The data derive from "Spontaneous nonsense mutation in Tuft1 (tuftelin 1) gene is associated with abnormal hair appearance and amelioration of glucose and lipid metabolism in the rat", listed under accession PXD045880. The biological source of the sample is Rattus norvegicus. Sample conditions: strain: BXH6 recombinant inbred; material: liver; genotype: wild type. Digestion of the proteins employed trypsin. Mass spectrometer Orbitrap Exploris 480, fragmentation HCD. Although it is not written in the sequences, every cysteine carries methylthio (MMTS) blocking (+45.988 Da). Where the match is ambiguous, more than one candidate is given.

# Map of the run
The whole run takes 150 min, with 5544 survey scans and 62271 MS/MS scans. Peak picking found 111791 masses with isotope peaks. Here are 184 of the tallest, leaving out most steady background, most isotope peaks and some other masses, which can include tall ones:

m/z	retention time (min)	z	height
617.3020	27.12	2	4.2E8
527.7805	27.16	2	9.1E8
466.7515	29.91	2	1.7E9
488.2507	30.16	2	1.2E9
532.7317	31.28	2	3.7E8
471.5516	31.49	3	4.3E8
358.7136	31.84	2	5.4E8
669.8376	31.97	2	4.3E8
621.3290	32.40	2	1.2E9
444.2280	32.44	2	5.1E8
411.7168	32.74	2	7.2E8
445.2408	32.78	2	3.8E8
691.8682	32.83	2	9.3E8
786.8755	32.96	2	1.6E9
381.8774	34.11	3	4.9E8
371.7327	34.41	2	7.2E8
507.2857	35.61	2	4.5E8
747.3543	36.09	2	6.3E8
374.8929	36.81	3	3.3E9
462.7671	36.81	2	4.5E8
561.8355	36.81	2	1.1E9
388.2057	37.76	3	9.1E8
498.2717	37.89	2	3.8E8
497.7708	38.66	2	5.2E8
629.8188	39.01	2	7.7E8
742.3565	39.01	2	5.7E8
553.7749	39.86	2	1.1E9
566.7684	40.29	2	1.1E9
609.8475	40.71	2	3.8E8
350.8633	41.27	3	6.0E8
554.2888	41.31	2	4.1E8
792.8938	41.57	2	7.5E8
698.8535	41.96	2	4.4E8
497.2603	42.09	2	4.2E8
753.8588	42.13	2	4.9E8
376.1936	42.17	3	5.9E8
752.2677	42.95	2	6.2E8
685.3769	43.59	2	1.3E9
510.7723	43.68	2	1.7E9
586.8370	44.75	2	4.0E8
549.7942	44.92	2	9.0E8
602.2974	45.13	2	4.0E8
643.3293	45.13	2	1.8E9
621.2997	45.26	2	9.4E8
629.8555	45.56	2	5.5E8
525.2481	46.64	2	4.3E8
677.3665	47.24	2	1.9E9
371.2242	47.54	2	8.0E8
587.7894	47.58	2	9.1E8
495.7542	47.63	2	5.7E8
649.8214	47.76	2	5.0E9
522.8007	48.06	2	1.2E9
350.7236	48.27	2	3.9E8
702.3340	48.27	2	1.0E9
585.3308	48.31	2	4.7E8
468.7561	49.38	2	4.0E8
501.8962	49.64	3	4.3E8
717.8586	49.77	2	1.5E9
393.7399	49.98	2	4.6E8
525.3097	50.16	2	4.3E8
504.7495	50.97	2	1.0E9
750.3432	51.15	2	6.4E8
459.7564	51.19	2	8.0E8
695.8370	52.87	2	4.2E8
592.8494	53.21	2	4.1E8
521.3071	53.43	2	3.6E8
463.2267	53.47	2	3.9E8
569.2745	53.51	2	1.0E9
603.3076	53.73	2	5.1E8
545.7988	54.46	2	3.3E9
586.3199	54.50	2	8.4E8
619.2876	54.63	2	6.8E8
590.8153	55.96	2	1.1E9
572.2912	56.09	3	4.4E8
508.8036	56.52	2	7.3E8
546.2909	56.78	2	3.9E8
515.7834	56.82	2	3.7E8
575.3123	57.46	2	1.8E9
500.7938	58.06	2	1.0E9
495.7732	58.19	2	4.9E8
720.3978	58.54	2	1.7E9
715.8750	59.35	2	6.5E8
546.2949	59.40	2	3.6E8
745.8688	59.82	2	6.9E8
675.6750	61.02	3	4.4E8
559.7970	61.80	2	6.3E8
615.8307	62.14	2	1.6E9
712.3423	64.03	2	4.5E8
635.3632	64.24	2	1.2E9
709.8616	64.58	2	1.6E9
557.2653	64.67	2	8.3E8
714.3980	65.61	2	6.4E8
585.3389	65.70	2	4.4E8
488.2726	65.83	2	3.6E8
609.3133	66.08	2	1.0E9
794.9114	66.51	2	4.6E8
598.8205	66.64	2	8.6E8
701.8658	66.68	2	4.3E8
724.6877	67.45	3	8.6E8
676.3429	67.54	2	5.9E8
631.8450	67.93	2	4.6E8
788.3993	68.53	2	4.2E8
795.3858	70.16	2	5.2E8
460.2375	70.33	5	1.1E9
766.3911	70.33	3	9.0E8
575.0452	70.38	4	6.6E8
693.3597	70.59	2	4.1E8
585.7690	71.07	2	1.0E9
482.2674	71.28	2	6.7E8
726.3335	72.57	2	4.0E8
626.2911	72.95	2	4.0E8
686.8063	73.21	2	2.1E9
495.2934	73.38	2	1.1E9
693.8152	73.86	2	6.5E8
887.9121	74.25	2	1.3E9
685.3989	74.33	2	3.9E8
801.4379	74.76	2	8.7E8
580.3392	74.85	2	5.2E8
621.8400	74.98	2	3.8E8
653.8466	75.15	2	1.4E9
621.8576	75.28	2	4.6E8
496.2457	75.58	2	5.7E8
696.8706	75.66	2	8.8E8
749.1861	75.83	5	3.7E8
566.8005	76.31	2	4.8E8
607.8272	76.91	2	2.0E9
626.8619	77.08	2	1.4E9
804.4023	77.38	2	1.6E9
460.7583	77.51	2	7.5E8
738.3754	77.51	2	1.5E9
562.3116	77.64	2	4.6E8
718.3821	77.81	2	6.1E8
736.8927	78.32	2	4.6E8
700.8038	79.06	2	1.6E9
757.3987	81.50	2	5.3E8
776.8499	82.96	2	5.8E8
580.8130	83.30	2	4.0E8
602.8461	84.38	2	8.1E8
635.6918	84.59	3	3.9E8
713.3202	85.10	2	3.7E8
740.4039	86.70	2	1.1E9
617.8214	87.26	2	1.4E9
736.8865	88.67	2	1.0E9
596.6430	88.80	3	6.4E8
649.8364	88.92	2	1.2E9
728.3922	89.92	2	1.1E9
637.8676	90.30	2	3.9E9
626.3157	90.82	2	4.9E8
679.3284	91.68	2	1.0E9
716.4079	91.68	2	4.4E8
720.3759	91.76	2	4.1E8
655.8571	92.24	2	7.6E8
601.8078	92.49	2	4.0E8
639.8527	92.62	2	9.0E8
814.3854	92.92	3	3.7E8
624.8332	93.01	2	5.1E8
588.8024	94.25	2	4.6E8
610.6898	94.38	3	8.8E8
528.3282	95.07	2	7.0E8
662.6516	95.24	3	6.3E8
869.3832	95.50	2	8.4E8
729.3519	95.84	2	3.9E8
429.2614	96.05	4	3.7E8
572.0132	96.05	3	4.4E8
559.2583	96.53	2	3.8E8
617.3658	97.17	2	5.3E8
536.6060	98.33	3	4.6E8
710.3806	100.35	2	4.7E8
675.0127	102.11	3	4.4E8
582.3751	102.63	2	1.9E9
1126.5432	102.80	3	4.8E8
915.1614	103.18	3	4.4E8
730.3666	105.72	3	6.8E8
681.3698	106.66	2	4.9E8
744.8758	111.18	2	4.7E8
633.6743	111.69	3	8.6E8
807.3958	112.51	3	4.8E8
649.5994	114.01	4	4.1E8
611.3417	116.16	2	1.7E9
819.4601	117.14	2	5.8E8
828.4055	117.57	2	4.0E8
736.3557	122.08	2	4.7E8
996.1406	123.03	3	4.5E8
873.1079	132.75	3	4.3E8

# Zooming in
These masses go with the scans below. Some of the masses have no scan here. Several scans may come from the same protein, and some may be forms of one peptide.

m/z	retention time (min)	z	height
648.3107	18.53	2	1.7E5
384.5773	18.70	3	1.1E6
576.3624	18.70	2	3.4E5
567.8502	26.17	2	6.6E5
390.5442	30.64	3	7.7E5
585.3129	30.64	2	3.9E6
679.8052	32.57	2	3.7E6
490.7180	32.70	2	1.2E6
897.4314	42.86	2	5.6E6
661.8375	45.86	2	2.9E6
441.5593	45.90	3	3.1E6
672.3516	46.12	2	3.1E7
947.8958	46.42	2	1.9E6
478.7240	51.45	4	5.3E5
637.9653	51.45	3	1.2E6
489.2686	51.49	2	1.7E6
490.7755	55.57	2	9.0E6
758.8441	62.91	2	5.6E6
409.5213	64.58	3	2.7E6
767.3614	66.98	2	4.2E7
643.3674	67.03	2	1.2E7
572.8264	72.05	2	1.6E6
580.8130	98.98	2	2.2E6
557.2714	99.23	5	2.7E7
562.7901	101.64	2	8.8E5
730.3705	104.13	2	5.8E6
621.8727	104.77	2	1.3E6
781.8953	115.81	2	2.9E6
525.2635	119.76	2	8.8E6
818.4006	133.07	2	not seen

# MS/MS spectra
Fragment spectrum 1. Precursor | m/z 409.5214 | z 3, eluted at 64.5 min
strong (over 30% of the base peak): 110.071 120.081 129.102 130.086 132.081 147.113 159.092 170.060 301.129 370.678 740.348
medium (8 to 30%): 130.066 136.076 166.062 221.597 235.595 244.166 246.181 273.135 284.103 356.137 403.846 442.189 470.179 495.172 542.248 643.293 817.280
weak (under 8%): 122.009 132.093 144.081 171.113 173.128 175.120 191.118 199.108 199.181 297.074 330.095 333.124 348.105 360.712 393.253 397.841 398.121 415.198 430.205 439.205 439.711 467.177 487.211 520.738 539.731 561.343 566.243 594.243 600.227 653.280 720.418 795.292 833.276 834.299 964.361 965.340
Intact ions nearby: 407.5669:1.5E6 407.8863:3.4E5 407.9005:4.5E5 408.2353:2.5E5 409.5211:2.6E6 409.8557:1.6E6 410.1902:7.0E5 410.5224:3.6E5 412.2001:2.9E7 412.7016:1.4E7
Rank 1: WYHPTCFVK, 99%
Explained peaks: y1 = 147.113, y2 = 246.181, y3 = 393.253, y4 = 542.248, y5 = 643.293, y6 = 740.348, y6²⁺ = 370.678, y7²⁺ = 439.205, y8²⁺ = 520.738, b3 = 487.211, b6 = 834.299, y1-H2O = 129.102, y1-NH3 = 130.086, y7-H2O²⁺ = 430.205, p-NH3³⁺ = 403.846, internal PT-CO = 171.113, internal PT = 199.108, internal YH-CO = 273.135, internal CF = 297.074, internal YH = 301.129, internal PTC-H2O = 330.095, internal PTC = 348.105, internal TCF = 398.121, internal PTCF = 495.172, internal PTCFV = 594.243, imm H = 110.071, imm F = 120.081, imm Y = 136.076, imm W = 159.092

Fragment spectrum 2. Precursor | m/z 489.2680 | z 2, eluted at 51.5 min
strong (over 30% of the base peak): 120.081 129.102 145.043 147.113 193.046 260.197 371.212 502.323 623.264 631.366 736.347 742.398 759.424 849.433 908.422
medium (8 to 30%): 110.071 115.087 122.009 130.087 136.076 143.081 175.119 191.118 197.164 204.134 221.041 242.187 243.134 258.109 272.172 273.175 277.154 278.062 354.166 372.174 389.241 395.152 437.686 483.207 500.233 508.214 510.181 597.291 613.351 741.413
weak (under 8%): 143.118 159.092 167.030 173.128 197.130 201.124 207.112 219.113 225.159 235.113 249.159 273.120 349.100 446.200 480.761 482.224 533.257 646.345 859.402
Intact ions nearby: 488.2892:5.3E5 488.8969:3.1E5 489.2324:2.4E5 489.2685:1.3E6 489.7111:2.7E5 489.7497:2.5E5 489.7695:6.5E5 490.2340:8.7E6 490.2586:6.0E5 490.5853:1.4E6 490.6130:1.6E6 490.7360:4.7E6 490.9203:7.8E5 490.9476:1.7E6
Rank 1: KLILDCAR, 99%
Explained peaks: y1 = 175.119, y3 = 395.152, y4 = 510.181, y5 = 623.264, y6 = 736.347, y7 = 849.433, b2 = 242.187, b2-NH3 = 225.159

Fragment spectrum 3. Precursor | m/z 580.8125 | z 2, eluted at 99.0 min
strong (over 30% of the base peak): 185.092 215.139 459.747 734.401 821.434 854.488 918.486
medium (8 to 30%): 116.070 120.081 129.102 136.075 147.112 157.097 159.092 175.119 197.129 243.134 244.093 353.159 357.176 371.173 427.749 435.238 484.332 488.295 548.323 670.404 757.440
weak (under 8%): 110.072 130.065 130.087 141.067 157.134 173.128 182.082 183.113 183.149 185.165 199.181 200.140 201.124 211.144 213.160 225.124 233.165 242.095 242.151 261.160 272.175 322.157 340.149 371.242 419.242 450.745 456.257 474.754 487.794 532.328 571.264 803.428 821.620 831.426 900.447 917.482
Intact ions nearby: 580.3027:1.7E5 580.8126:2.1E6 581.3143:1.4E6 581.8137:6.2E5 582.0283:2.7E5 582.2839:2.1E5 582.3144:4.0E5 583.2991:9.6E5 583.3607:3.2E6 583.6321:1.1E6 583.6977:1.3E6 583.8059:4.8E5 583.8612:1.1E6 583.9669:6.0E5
Rank 1: ELPSWILM(ox)R, 99%
Explained peaks: y1 = 175.119, y2 = 322.157, y3 = 435.238, y4 = 548.323, y5 = 734.401, y6 = 821.434, y7 = 918.486, y7²⁺ = 459.747, b2 = 243.134, y3-CH4SO = 371.242, y5-CH4SO = 670.404, y6-CH4SO = 757.440, y6-H2O = 803.428, y7-CH4SO = 854.488, y7-CH4SO²⁺ = 427.749, y7-H2O²⁺ = 450.745, b2-H2O = 225.124, a2 = 215.139, internal PS-CO = 157.097, internal LP-CO = 183.149, internal PS = 185.092, internal LP = 211.144, internal PSW-H2O = 353.159, internal PSW = 371.173, imm W = 159.092

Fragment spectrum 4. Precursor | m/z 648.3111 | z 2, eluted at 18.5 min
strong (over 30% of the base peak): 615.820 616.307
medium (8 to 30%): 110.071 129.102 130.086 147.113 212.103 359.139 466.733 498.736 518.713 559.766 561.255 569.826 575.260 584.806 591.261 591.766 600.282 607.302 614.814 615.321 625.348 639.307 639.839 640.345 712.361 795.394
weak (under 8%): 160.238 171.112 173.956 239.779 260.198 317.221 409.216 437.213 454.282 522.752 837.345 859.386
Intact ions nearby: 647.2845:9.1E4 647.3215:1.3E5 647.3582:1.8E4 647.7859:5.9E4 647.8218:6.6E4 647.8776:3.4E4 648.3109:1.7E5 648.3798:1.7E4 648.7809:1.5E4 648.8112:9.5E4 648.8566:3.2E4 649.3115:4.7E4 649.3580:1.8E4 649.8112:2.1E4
Rank 1: IGEHM(ox)EEHGIK, 98%
Explained peaks: y1 = 147.113, y2 = 260.198, y3 = 317.221, y4 = 454.282, y6 = 712.361, y7 = 859.386, y8²⁺ = 498.736, y10²⁺ = 591.766, b2 = 171.112, b4 = 437.213, b9²⁺ = 518.713, b10²⁺ = 575.260, y1-H2O = 129.102, y1-NH3 = 130.086, y8-CH4SO²⁺ = 466.733, y10-CH4SO²⁺ = 559.766, p-CH4SO²⁺ = 616.307, p-H2O²⁺ = 639.307, imm H = 110.071

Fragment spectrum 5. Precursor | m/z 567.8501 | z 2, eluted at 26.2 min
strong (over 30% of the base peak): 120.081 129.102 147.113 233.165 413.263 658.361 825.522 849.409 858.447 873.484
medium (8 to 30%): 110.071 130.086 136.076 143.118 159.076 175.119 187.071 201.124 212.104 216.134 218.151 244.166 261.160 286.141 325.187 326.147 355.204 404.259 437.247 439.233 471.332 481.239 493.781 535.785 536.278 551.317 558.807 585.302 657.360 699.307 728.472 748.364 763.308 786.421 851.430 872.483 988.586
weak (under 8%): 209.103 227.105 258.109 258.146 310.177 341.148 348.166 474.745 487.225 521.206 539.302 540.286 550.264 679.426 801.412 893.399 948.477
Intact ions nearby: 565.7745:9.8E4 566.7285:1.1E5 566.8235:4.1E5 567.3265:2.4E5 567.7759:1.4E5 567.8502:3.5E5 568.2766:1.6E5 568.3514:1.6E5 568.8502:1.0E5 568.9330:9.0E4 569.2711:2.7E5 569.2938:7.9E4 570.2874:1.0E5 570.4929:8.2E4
Rank 1: (pyro)-QVVPEKPVKK, 95%
Explained peaks: y1 = 147.113, y4 = 471.332, y6 = 728.472, y7 = 825.522, y7²⁺ = 413.263, b3 = 310.177, b5 = 536.278, b9 = 988.586, y1-H2O = 129.102, y1-NH3 = 130.086, y7-H2O²⁺ = 404.259, internal PEKPV = 551.317
Another precursor seems to contribute: DAVTYTEHAK/2 at m/z 567.78, with b2 = 187.071, y2 = 218.151, b3 = 286.141, y5 = 585.302, y6 = 748.364, y7 = 849.409, y8 = 948.477

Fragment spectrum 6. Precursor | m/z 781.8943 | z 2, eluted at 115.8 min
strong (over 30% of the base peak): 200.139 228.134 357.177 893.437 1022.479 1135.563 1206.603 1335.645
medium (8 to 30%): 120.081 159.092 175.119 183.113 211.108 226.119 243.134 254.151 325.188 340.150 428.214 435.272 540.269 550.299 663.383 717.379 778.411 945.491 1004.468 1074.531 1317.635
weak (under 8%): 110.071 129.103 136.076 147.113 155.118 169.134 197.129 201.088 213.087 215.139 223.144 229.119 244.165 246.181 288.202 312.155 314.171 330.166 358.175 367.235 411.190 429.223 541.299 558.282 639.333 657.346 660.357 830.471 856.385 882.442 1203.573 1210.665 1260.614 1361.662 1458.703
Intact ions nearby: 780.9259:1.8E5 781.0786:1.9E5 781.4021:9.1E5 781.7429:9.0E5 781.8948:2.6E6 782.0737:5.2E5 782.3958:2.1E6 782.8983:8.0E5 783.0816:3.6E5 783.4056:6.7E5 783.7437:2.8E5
Rank 1: NLEALEDDLDFLR, 99%
Explained peaks: y1 = 175.119, y2 = 288.202, y3 = 435.272, y4 = 550.299, y5 = 663.383, y6 = 778.411, y7 = 893.437, y8 = 1022.479, y9 = 1135.563, y10 = 1206.603, y11 = 1335.645, b2 = 228.134, b3 = 357.177, b4 = 428.214, b5 = 541.299, y8-H2O = 1004.468, y11-H2O = 1317.635, b2-NH3 = 211.108, b3-NH3 = 340.150, b4-NH3 = 411.190, a2 = 200.139, internal EA = 201.088, internal LE-CO = 215.139, internal DL = 229.119, internal LE = 243.134, internal LEA = 314.171, imm F = 120.081

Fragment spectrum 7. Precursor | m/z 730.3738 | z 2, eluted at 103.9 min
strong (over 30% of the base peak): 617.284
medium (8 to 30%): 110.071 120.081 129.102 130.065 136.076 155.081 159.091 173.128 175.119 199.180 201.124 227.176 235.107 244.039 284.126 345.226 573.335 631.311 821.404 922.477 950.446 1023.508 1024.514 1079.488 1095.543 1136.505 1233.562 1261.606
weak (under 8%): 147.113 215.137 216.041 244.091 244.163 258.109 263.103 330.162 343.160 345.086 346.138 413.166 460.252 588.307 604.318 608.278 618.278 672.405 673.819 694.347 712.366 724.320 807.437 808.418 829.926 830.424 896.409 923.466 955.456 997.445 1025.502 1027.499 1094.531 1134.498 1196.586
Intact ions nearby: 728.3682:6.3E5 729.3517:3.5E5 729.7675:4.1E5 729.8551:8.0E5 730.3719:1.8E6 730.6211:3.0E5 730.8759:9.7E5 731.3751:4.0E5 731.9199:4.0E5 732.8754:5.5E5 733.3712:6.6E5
Rank 1: LLPGEECVLDGLR, 99%
Explained peaks: y1 = 175.119, y3 = 345.226, y4 = 460.252, y5 = 573.335, y6 = 672.405, y7 = 821.404, y8 = 950.446, y9 = 1079.488, y10 = 1136.505, y11 = 1233.562, y11²⁺ = 617.284, b2 = 227.176, y11-H2O²⁺ = 608.278, a2 = 199.180, internal PGE = 284.126, internal PGEE = 413.166

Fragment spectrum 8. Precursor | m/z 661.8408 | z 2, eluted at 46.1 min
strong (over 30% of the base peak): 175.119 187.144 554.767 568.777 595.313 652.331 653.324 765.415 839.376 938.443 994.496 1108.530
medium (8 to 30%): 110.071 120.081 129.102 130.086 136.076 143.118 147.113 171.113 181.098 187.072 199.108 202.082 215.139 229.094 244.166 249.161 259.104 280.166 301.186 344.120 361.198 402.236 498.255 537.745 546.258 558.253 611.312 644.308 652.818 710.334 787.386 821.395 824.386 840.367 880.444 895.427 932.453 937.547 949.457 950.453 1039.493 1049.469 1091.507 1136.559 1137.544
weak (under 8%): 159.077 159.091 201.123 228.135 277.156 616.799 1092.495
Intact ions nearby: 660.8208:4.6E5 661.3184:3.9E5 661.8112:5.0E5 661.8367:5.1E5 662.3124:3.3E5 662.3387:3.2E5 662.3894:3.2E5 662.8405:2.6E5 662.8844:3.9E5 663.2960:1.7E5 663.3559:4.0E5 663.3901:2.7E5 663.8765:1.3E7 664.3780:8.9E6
Rank 1: TLNNDLGPHWR, 90%
Explained peaks: y1 = 175.119, y2 = 361.198, y3 = 498.255, y4 = 595.313, y5 = 652.331, y6 = 765.415, y7 = 880.444, y9 = 1108.530, y9²⁺ = 554.767, y10²⁺ = 611.312, b2 = 215.139, b5 = 558.253, y9-NH3 = 1091.507, y9-NH3²⁺ = 546.258, a2 = 187.144, a3 = 301.186, p-NH3²⁺ = 653.324, internal LG-CO = 143.118, internal LG = 171.113, internal LN = 228.135, internal NN = 229.094, internal NND = 344.120, imm H = 110.071, imm W = 159.091

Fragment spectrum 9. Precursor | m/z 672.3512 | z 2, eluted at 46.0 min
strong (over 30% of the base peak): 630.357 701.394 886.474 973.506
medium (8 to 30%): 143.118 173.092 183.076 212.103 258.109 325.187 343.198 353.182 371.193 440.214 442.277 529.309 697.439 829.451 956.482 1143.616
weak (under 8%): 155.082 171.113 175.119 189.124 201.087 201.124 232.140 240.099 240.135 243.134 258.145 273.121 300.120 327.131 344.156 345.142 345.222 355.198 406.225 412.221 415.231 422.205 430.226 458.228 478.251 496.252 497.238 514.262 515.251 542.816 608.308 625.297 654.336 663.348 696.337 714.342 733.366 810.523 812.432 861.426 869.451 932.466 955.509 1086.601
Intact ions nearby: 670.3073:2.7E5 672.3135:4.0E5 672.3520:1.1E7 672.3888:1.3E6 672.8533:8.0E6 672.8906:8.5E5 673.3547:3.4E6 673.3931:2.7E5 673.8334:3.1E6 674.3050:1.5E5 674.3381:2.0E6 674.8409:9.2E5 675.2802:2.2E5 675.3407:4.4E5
Rank 1: EAGLSGQATSPLGR, 99%
Explained peaks: y1 = 175.119, y2 = 232.140, y3 = 345.222, y4 = 442.277, y5 = 529.309, y6 = 630.357, y7 = 701.394, y8 = 829.451, y8²⁺ = 415.231, y9 = 886.474, y10 = 973.506, y12 = 1143.616, b2 = 201.087, b3 = 258.109, b4 = 371.193, b5 = 458.228, b6 = 515.251, b8 = 714.342, y8-NH3 = 812.432, y8-H2O²⁺ = 406.225, y9-NH3 = 869.451, y10-NH3 = 956.482, y10-H2O²⁺ = 478.251, b2-H2O = 183.076, b3-H2O = 240.099, b4-H2O = 353.182, b5-H2O = 440.214, b6-H2O = 497.238, b7-H2O = 625.297, b8-H2O = 696.337, a2 = 173.092, a4 = 343.198, a5 = 430.226, p-H2O²⁺ = 663.348, internal GL-CO = 143.118, internal GL = 171.113, internal LS = 201.124, internal GLS-H2O = 240.135, internal GLS = 258.145, internal SGQ = 273.121, internal SGQA = 344.156, internal SPLG = 355.198

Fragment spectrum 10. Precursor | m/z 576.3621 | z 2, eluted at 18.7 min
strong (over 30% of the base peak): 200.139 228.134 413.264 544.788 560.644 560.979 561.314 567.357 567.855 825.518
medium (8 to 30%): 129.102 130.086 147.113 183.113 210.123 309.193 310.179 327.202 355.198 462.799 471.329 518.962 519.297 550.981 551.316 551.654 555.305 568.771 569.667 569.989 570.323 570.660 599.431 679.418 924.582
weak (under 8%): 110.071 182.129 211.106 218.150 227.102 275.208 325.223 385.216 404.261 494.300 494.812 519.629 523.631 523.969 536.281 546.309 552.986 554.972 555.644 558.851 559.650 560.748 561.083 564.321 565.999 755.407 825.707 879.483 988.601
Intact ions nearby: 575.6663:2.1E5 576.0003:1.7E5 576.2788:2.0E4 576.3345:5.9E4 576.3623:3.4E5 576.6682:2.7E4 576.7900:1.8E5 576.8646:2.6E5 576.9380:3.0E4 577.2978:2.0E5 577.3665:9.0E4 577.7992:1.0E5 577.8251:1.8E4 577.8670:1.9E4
Compared with scan 5, this peptide measures about 17.02 Da heavier. Recurring here: that scan's y1, y4, y7 and y7²⁺. Shifted by that mass: scan 5's b3 to 327.202.
Rank 1: QVVPEKPVKK, 99%
Explained peaks: y1 = 147.113, y2 = 275.208, y4 = 471.329, y5 = 599.431, y7 = 825.518, y7²⁺ = 413.264, y8 = 924.582, y8²⁺ = 462.799, b2 = 228.134, b3 = 327.202, y1-H2O = 129.102, y1-NH3 = 130.086, y7-H2O²⁺ = 404.261, b2-H2O = 210.123, b2-NH3 = 211.106, b3-H2O = 309.193, b3-NH3 = 310.179, b9-H2O²⁺ = 494.300, a2 = 200.139, p-H2O²⁺ = 567.357, internal PE = 227.102, internal KPV = 325.223, internal PEK = 355.198, internal PEKPV = 551.316, internal PEKPVK = 679.418, p-H2O²⁺+i = 567.855

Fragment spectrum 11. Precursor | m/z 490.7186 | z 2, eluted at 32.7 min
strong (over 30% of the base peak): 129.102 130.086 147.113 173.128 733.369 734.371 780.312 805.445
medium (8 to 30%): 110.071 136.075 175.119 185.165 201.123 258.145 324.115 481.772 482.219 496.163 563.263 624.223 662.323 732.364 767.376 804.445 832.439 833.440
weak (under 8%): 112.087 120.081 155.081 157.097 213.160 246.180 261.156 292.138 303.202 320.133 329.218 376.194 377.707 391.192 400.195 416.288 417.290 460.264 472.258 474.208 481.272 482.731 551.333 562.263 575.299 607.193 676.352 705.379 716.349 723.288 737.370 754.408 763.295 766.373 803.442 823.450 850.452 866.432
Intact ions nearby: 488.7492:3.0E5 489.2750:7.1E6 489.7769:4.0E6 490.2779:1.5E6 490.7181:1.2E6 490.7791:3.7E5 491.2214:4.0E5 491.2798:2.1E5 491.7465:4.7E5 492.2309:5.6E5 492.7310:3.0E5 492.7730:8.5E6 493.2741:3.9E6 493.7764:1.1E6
Rank 1: TVGVQGDCR, 99%
Explained peaks: y1 = 175.119, y2 = 324.115, y4 = 496.163, y5 = 624.223, y6 = 723.288, y7 = 780.312, b2 = 201.123, b3 = 258.145, y5-NH3 = 607.193, a2 = 173.128, imm R-NH3 = 112.087

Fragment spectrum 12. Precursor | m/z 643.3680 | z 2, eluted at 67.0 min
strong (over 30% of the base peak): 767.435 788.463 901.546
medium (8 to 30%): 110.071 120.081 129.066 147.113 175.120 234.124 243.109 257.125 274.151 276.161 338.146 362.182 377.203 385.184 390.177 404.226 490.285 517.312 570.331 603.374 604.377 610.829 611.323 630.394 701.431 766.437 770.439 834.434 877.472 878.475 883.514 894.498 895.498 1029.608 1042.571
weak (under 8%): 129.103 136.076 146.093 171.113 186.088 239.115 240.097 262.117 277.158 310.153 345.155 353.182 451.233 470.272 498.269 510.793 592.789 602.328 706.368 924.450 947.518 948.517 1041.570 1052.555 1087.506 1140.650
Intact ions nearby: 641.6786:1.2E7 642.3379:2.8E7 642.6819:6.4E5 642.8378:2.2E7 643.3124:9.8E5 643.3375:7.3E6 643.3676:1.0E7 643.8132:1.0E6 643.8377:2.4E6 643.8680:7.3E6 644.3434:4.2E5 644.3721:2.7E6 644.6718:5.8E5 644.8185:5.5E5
Rank 1: GAQQISALLQTR, 99%
Explained peaks: y1 = 175.120, y3 = 404.226, y4 = 517.312, y5 = 630.394, y6 = 701.431, y7 = 788.463, y8 = 901.546, y9 = 1029.608, b2 = 129.066, b3 = 257.125, b4 = 385.184, b5 = 498.269, y10-H2O²⁺ = 570.331, b3-H2O = 239.115, b3-NH3 = 240.097, a5 = 470.272

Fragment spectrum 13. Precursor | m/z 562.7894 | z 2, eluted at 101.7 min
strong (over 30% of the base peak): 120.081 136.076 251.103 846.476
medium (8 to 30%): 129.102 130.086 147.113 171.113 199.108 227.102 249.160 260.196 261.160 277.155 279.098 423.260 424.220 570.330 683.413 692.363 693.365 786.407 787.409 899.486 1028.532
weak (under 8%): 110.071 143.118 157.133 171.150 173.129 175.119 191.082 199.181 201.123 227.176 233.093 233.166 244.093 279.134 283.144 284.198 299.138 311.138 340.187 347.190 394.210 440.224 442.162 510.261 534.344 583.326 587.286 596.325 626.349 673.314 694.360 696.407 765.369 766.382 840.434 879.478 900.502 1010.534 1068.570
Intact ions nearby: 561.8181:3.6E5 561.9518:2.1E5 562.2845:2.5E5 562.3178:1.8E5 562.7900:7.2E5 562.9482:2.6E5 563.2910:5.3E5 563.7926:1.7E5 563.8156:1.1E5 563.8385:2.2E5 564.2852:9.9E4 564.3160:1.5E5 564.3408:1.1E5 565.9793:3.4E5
Rank 1: DYYLFYLK, 99%
Explained peaks: y1 = 147.113, y2 = 260.196, y3 = 423.260, y4 = 570.330, y5 = 683.413, y6 = 846.476, b2 = 279.098, b3 = 442.162, y1-H2O = 129.102, y1-NH3 = 130.086, y4-NH3²⁺ = 277.155, a2 = 251.103, internal LF-CO = 233.166, internal LF = 261.160, internal FY-CO = 283.144, internal FY = 311.138, internal YLF = 424.220, internal YYLF = 587.286, imm F = 120.081, imm Y = 136.076

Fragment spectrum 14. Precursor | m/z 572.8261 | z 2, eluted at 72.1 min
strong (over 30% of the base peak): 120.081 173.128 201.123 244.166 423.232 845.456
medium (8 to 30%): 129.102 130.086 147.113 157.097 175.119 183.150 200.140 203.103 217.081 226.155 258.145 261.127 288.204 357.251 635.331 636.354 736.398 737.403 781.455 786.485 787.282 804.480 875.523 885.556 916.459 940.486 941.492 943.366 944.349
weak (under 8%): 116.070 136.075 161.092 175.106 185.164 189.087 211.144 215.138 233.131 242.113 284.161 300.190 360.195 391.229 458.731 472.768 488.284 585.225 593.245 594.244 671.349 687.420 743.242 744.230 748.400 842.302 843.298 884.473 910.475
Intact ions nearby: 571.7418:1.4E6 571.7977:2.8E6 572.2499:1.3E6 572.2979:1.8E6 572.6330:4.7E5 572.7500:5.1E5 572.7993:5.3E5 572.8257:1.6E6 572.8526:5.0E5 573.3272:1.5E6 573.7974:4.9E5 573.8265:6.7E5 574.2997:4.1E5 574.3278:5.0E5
Rank 1: SLVPLM(ox)AEIR, 99%
Explained peaks: y1 = 175.119, y2 = 288.204, y4 = 488.284, y6 = 748.400, y7 = 845.456, y7²⁺ = 423.232, y8²⁺ = 472.768, b2 = 201.123, b3 = 300.190, y7-CH4SO = 781.455, y7-CH4SO²⁺ = 391.229, a2 = 173.128, internal PLM(ox)AEI = 671.349
Another precursor seems to contribute: M(ox)LVVLLQGTR/2 at m/z 573.34, with b2 = 261.127, b3 = 360.195, y6 = 687.420, y7 = 786.485, y8 = 885.556

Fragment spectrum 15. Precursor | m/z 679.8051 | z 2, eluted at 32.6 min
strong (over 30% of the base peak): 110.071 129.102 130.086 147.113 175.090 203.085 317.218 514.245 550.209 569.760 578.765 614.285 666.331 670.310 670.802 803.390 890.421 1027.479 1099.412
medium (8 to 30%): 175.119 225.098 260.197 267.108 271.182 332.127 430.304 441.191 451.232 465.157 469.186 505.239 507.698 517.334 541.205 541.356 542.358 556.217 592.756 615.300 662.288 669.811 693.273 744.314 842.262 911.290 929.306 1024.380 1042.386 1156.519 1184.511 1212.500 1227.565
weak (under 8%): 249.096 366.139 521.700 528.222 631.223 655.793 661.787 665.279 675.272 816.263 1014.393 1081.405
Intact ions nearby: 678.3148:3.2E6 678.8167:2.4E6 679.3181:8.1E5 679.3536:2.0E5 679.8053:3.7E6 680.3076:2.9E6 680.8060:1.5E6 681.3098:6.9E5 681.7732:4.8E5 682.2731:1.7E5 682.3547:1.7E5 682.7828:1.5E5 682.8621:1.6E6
Rank 1: MAEHSHCSLGLK, 99%
Explained peaks: y1 = 147.113, y2 = 260.197, y3 = 317.218, y4 = 430.304, y5 = 517.334, y6 = 666.331, y7 = 803.390, y8 = 890.421, y9 = 1027.479, y9²⁺ = 514.245, y10 = 1156.519, y10²⁺ = 578.765, y11 = 1227.565, y11²⁺ = 614.285, b2 = 203.085, b3 = 332.127, b4 = 469.186, b5 = 556.217, b6 = 693.273, b8 = 929.306, b8²⁺ = 465.157, b9 = 1042.386, b9²⁺ = 521.700, b10 = 1099.412, b10²⁺ = 550.209, b11 = 1212.500, y1-H2O = 129.102, y1-NH3 = 130.086, y9-H2O²⁺ = 505.239, y10-H2O²⁺ = 569.760, b6-H2O = 675.272, b8-H2O = 911.290, b9-H2O = 1024.380, b10-H2O = 1081.405, b10-H2O²⁺ = 541.205, a2 = 175.090, a4 = 441.191, a5 = 528.222, a6 = 665.279, a9 = 1014.393, p-H2O²⁺ = 670.802, internal HS = 225.098, internal EH-H2O = 249.096, internal EH = 267.108, imm H = 110.071

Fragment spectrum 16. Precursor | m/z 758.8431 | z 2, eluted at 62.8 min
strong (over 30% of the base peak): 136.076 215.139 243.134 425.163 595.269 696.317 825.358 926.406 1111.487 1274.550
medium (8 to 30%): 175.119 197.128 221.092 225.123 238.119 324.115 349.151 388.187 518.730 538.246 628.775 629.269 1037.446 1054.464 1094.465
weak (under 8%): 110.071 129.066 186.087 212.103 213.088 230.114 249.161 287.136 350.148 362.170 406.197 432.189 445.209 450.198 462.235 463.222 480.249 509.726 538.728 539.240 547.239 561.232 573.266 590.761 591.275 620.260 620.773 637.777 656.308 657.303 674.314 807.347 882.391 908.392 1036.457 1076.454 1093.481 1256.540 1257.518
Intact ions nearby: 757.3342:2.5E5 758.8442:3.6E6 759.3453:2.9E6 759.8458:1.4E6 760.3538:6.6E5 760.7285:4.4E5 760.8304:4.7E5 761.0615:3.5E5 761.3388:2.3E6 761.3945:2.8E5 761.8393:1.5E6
Rank 1: EIYGQTETGITCR, 99%
Explained peaks: y1 = 175.119, y2 = 324.115, y3 = 425.163, y4 = 538.246, y5 = 595.269, y6 = 696.317, y7 = 825.358, y8 = 926.406, y9 = 1054.464, y10 = 1111.487, y11 = 1274.550, y11²⁺ = 637.777, b2 = 243.134, b3 = 406.197, b4 = 463.222, b5 = 591.275, y7-H2O = 807.347, y8-H2O = 908.392, y9-H2O = 1036.457, y9-NH3 = 1037.446, y9-H2O²⁺ = 518.730, y10-H2O = 1093.481, y10-NH3 = 1094.465, y10-H2O²⁺ = 547.239, y11-H2O = 1256.540, y11-NH3 = 1257.518, y11-H2O²⁺ = 628.775, y11-NH3²⁺ = 629.269, b2-H2O = 225.123, b3-H2O = 388.187, b4-H2O = 445.209, b5-H2O = 573.266, b6-H2O = 674.314, a2 = 215.139, internal GQ = 186.087, internal QT-H2O = 212.103, internal YG = 221.092, internal QT = 230.114, internal GQT = 287.136, internal YGQ = 349.151, internal YGQT = 450.198, internal IYGQ = 462.235, imm Y = 136.076

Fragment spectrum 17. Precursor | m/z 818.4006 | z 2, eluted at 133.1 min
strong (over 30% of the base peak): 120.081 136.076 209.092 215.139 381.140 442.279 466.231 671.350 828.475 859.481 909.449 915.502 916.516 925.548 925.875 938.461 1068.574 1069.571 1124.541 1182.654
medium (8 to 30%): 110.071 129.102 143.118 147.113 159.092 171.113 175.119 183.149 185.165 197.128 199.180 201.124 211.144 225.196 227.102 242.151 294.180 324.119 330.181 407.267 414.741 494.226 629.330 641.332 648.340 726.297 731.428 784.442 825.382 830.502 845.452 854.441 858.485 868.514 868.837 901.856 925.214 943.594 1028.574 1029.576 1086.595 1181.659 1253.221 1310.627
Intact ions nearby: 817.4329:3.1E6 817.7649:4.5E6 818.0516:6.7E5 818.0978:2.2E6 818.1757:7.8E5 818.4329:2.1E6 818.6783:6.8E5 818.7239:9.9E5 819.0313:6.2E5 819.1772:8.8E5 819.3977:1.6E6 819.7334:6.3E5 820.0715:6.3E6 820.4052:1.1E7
Rank 1: VPEWWLVTLGCMR, 90%
Explained peaks: y1 = 175.119, y7 = 825.382, y8 = 938.461, y9 = 1124.541, y10 = 1310.627, b2 = 197.128, imm W = 159.092

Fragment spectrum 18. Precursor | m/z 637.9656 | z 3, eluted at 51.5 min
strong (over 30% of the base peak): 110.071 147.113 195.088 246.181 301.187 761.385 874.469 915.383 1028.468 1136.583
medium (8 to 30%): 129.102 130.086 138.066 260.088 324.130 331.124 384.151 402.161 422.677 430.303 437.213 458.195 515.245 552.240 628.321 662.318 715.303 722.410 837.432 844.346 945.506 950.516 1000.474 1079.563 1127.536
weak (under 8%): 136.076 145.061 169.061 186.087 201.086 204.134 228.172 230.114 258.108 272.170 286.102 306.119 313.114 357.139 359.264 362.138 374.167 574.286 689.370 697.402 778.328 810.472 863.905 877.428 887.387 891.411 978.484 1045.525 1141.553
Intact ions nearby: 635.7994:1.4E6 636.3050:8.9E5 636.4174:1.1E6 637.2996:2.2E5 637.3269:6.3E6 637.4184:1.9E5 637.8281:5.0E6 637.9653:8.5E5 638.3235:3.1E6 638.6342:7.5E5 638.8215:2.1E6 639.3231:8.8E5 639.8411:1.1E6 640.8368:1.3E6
Rank 1: GQTCVVHYTGMLEDGKK, 90%
Explained peaks: y1 = 147.113, y6 = 689.370, y8 = 877.428, y9 = 978.484, y10 = 1141.553, y15²⁺ = 863.905, b2 = 186.087, y1-H2O = 129.102, y1-NH3 = 130.086, b2-NH3 = 169.061, imm H = 110.071, imm Y = 136.076
Another precursor seems to contribute: HGEIDYEAIVK/2 at m/z 637.33, with b2 = 195.088, y2 = 246.181, b3 = 324.130, y3 = 359.264, y4 = 430.303, b4 = 437.213, b5 = 552.240, b6 = 715.303, y6 = 722.410, y7 = 837.432, b7 = 844.346, b8 = 915.383, y8 = 950.516, b9 = 1028.468, y9 = 1079.563, b10 = 1127.536, y10 = 1136.583

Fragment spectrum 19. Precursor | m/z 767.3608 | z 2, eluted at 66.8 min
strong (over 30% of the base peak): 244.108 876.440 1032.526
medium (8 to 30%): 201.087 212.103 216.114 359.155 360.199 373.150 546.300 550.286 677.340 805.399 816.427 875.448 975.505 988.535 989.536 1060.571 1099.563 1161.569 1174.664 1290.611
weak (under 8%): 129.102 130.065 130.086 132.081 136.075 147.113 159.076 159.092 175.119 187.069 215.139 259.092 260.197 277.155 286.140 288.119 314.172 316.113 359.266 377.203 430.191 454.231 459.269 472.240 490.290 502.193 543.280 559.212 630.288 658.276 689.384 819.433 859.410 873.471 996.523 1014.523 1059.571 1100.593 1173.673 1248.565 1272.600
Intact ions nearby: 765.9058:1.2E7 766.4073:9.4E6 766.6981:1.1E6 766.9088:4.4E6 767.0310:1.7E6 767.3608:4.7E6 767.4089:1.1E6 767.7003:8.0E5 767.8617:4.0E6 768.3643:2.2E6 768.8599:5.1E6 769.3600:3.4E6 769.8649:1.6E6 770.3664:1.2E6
Rank 1: GWEEGVAQMSVGQR, 99%
Explained peaks: y1 = 175.119, y3 = 360.199, y4 = 459.269, y5 = 546.300, y6 = 677.340, y7 = 805.399, y8 = 876.440, y9 = 975.505, y10 = 1032.526, y11 = 1161.569, y12 = 1290.611, b2 = 244.108, b3 = 373.150, b4 = 502.193, b5 = 559.212, y8-NH3 = 859.410, y10-H2O = 1014.523, y12-H2O = 1272.600, a2 = 216.114, internal EE = 259.092, internal EGV = 286.140, internal EEG = 316.113, imm W = 159.092
Another precursor seems to contribute: ASAELALGENSEVLK/2 at m/z 765.91, with y1 = 147.113, b2 = 159.076, y2 = 260.197, b4 = 359.155, y3 = 359.266, b5 = 472.240, b6 = 543.280, y6 = 689.384, y8 = 875.448, y9 = 988.535, y10 = 1059.571

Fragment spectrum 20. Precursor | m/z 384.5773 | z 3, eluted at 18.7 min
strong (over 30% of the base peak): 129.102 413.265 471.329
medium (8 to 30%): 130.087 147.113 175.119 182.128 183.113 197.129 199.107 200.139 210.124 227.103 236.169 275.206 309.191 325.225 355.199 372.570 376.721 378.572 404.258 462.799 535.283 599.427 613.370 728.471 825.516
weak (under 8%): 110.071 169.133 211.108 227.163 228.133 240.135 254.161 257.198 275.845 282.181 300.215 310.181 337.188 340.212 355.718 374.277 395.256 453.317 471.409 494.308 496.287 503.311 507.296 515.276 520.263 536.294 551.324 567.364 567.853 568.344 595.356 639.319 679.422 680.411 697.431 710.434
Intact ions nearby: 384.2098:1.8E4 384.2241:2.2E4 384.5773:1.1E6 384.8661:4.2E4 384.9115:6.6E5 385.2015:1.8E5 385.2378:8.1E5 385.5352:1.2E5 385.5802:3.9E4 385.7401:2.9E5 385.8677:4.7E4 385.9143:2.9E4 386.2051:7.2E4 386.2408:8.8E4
Same neutral mass as scan 10, at another charge and at about the same time. The peaks in common include that scan's b2, y1, y2, y4, y5, y7, y7²⁺ and y8²⁺.
Rank 1: QVVPEKPVKK, 99%
Explained peaks: y1 = 147.113, y2 = 275.206, y3 = 374.277, y4 = 471.329, y4²⁺ = 236.169, y5 = 599.427, y5²⁺ = 300.215, y6 = 728.471, y7 = 825.516, y7²⁺ = 413.265, y7³⁺ = 275.845, y8²⁺ = 462.799, b2 = 228.133, b9²⁺ = 503.311, y1-H2O = 129.102, y1-NH3 = 130.087, y2-H2O = 257.198, y4-H2O = 453.317, y7-H2O²⁺ = 404.258, b2-H2O = 210.124, b2-NH3 = 211.108, b3-H2O = 309.191, b3-NH3 = 310.181, b5-H2O = 535.283, b9-H2O²⁺ = 494.308, a2 = 200.139, p-H2O³⁺ = 378.572, internal VP-CO = 169.133, internal VP = 197.129, internal PE-CO = 199.107, internal PE = 227.103, internal KPV = 325.225, internal PEK-H2O = 337.188, internal PEK = 355.199, internal PEKPV = 551.324

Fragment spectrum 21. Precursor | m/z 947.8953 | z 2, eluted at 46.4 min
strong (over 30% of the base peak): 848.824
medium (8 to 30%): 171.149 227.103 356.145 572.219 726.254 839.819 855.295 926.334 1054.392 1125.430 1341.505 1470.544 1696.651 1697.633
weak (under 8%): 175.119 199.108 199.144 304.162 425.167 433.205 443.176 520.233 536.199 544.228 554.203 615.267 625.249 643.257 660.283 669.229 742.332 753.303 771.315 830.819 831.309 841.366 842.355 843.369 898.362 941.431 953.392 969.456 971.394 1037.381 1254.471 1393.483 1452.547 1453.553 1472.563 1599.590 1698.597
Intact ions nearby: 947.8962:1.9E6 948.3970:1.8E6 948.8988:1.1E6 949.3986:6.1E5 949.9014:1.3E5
Rank 1: VVPEESEAQAEGCSEER, 99%
Explained peaks: y1 = 175.119, y2 = 304.162, y3 = 433.205, y4 = 520.233, y5 = 669.229, y6 = 726.254, y7 = 855.295, y8 = 926.334, y9 = 1054.392, y10 = 1125.430, y11 = 1254.471, y12 = 1341.505, y13 = 1470.544, y14 = 1599.590, y15 = 1696.651, y15²⁺ = 848.824, y16²⁺ = 898.362, b2 = 199.144, b9 = 969.456, y13-H2O = 1452.547, y15-H2O²⁺ = 839.819, a2 = 171.149, internal PE-CO = 199.108, internal PE = 227.103, internal PEE = 356.145, internal PEES = 443.176, internal PEESE = 572.219, internal PEESEA = 643.257, y13-H2O+i = 1453.553

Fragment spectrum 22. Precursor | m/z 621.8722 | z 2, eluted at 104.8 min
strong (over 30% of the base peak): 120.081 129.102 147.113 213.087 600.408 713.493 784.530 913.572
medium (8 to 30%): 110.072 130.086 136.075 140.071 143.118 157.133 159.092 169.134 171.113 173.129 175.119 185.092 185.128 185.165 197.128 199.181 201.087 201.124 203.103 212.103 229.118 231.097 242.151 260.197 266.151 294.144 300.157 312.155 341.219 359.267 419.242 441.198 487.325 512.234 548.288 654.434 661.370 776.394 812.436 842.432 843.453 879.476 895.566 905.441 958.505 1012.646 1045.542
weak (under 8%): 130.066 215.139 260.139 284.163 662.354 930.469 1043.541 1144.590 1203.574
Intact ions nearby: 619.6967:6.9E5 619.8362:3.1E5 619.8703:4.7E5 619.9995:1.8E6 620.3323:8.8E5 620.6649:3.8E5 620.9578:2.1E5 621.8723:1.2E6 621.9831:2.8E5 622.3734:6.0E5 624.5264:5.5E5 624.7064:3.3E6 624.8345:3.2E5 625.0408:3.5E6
Rank 1: ETVEALLQVLK, 99%
Explained peaks: y1 = 147.113, y2 = 260.197, y3 = 359.267, y4 = 487.325, y5 = 600.408, y6 = 713.493, y7 = 784.530, y8 = 913.572, y9 = 1012.646, b2 = 231.097, y1-H2O = 129.102, y1-NH3 = 130.086, y8-H2O = 895.566, b2-H2O = 213.087, b3-H2O = 312.155, b4-H2O = 441.198, b5-H2O = 512.234, a2 = 203.103, internal AL-CO = 157.133, internal TV-CO = 173.129, internal AL = 185.128, internal EA = 201.087, internal TV = 201.124, internal VE = 229.118, internal LQ = 242.151, internal VEA = 300.157, internal LQV = 341.219

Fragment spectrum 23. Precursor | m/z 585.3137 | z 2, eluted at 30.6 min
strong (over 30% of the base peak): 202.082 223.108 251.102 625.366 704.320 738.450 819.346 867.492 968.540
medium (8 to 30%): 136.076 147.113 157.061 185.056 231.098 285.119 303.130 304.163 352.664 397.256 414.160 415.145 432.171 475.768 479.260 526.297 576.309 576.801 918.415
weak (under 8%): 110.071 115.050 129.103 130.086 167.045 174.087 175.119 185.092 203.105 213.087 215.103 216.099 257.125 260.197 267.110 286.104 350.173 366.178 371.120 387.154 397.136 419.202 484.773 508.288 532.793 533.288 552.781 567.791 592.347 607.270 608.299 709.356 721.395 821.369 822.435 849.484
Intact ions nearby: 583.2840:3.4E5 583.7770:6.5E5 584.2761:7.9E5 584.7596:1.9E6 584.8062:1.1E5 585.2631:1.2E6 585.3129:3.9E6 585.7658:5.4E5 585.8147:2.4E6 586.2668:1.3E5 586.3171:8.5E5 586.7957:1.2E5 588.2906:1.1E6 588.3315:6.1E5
Rank 1: SNTEIVEHIK, 99%
Explained peaks: y1 = 147.113, y2 = 260.197, y3 = 397.256, y4 = 526.297, y5 = 625.366, y6 = 738.450, y7 = 867.492, y8 = 968.540, y8²⁺ = 484.773, b2 = 202.082, b3 = 303.130, b4 = 432.171, y1-H2O = 129.103, y1-NH3 = 130.086, y4-H2O = 508.288, y7-H2O = 849.484, y8-H2O²⁺ = 475.768, y9-H2O²⁺ = 532.793, b2-NH3 = 185.056, b3-H2O = 285.119, b3-NH3 = 286.104, b4-H2O = 414.160, b4-NH3 = 415.145, a2 = 174.087, p-H2O²⁺ = 576.309, p-NH3²⁺ = 576.801, internal TE-H2O = 213.087, internal NT = 216.099, internal TE = 231.098, internal EH = 267.110, internal VEH = 366.178, internal IVEH = 479.260, imm H = 110.071
Another precursor seems to contribute: SYVDPSTDER/2 at m/z 584.76, with y1 = 175.119, b2 = 251.102, y2 = 304.163, b3 = 350.173, y5 = 607.270, y6 = 704.320, y7 = 819.346, y8 = 918.415

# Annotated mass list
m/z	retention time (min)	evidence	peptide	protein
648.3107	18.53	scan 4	IGEHM(ox)EEHGIK	Txnrd1
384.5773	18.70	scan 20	QVVPEKPVKK	Sub1
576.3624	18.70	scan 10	QVVPEKPVKK	Sub1
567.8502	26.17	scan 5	(pyro)-QVVPEKPVKK	Sub1
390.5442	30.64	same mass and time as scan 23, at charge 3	SNTEIVEHIK	Mrps25
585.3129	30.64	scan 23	SNTEIVEHIK	Mrps25
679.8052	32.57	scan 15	MAEHSHCSLGLK	Acsm2
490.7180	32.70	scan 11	TVGVQGDCR	Gmps
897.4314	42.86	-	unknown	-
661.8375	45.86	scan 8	TLNNDLGPHWR	Coq8a
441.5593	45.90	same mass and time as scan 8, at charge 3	TLNNDLGPHWR	Coq8a
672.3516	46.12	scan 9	EAGLSGQATSPLGR	Coq8a
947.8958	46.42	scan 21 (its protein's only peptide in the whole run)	VVPEESEAQAEGCSEER	Nhp2 (rests on one peptide)
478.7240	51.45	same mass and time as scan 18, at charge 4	GQTCVVHYTGMLEDGKK	Fkbp1a
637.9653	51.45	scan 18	GQTCVVHYTGMLEDGKK	Fkbp1a
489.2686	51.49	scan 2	KLILDCAR	Tkt
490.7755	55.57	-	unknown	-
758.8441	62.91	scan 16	EIYGQTETGITCR	Acsm2
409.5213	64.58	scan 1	WYHPTCFVK	Parp1
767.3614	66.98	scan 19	GWEEGVAQMSVGQR	Fkbp1a
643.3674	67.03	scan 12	GAQQISALLQTR	Pm20d1
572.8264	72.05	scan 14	SLVPLM(ox)AEIR	Agmat
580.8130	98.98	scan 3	ELPSWILM(ox)R	Atp5mf
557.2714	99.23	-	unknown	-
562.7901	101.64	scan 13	DYYLFYLK	Mthfr
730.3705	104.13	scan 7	LLPGEECVLDGLR	Sbf1
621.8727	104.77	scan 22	ETVEALLQVLK	Mthfr
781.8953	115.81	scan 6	NLEALEDDLDFLR	Vbp1
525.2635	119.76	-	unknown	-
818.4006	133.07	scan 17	VPEWWLVTLGCMR	Acsm2

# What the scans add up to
- Scans 8 and 9: 2 peptides of Atypical kinase COQ8A, mitochondrial (Coq8a, Q5BJQ0). These scans cover residues 128-141 and 316-326 of its 649 residues.
- Scans 13 and 22: 2 peptides of Methylenetetrahydrofolate reductase (Mthfr, A6IU41). These scans cover residues 442-449 and 560-570 of its 695 residues.
- Scans 15, 16 and 17: 3 peptides of Acyl-coenzyme A synthetase ACSM2, mitochondrial (Acsm2, O70490). These scans cover residues 116-128, 230-241 and 359-371 of its 572 residues.
- Scans 18 and 19: 2 peptides of Peptidyl-prolyl cis-trans isomerase FKBP1A (Fkbp1a, Q62658). These scans cover residues 20-36 and 59-72 of its 108 residues.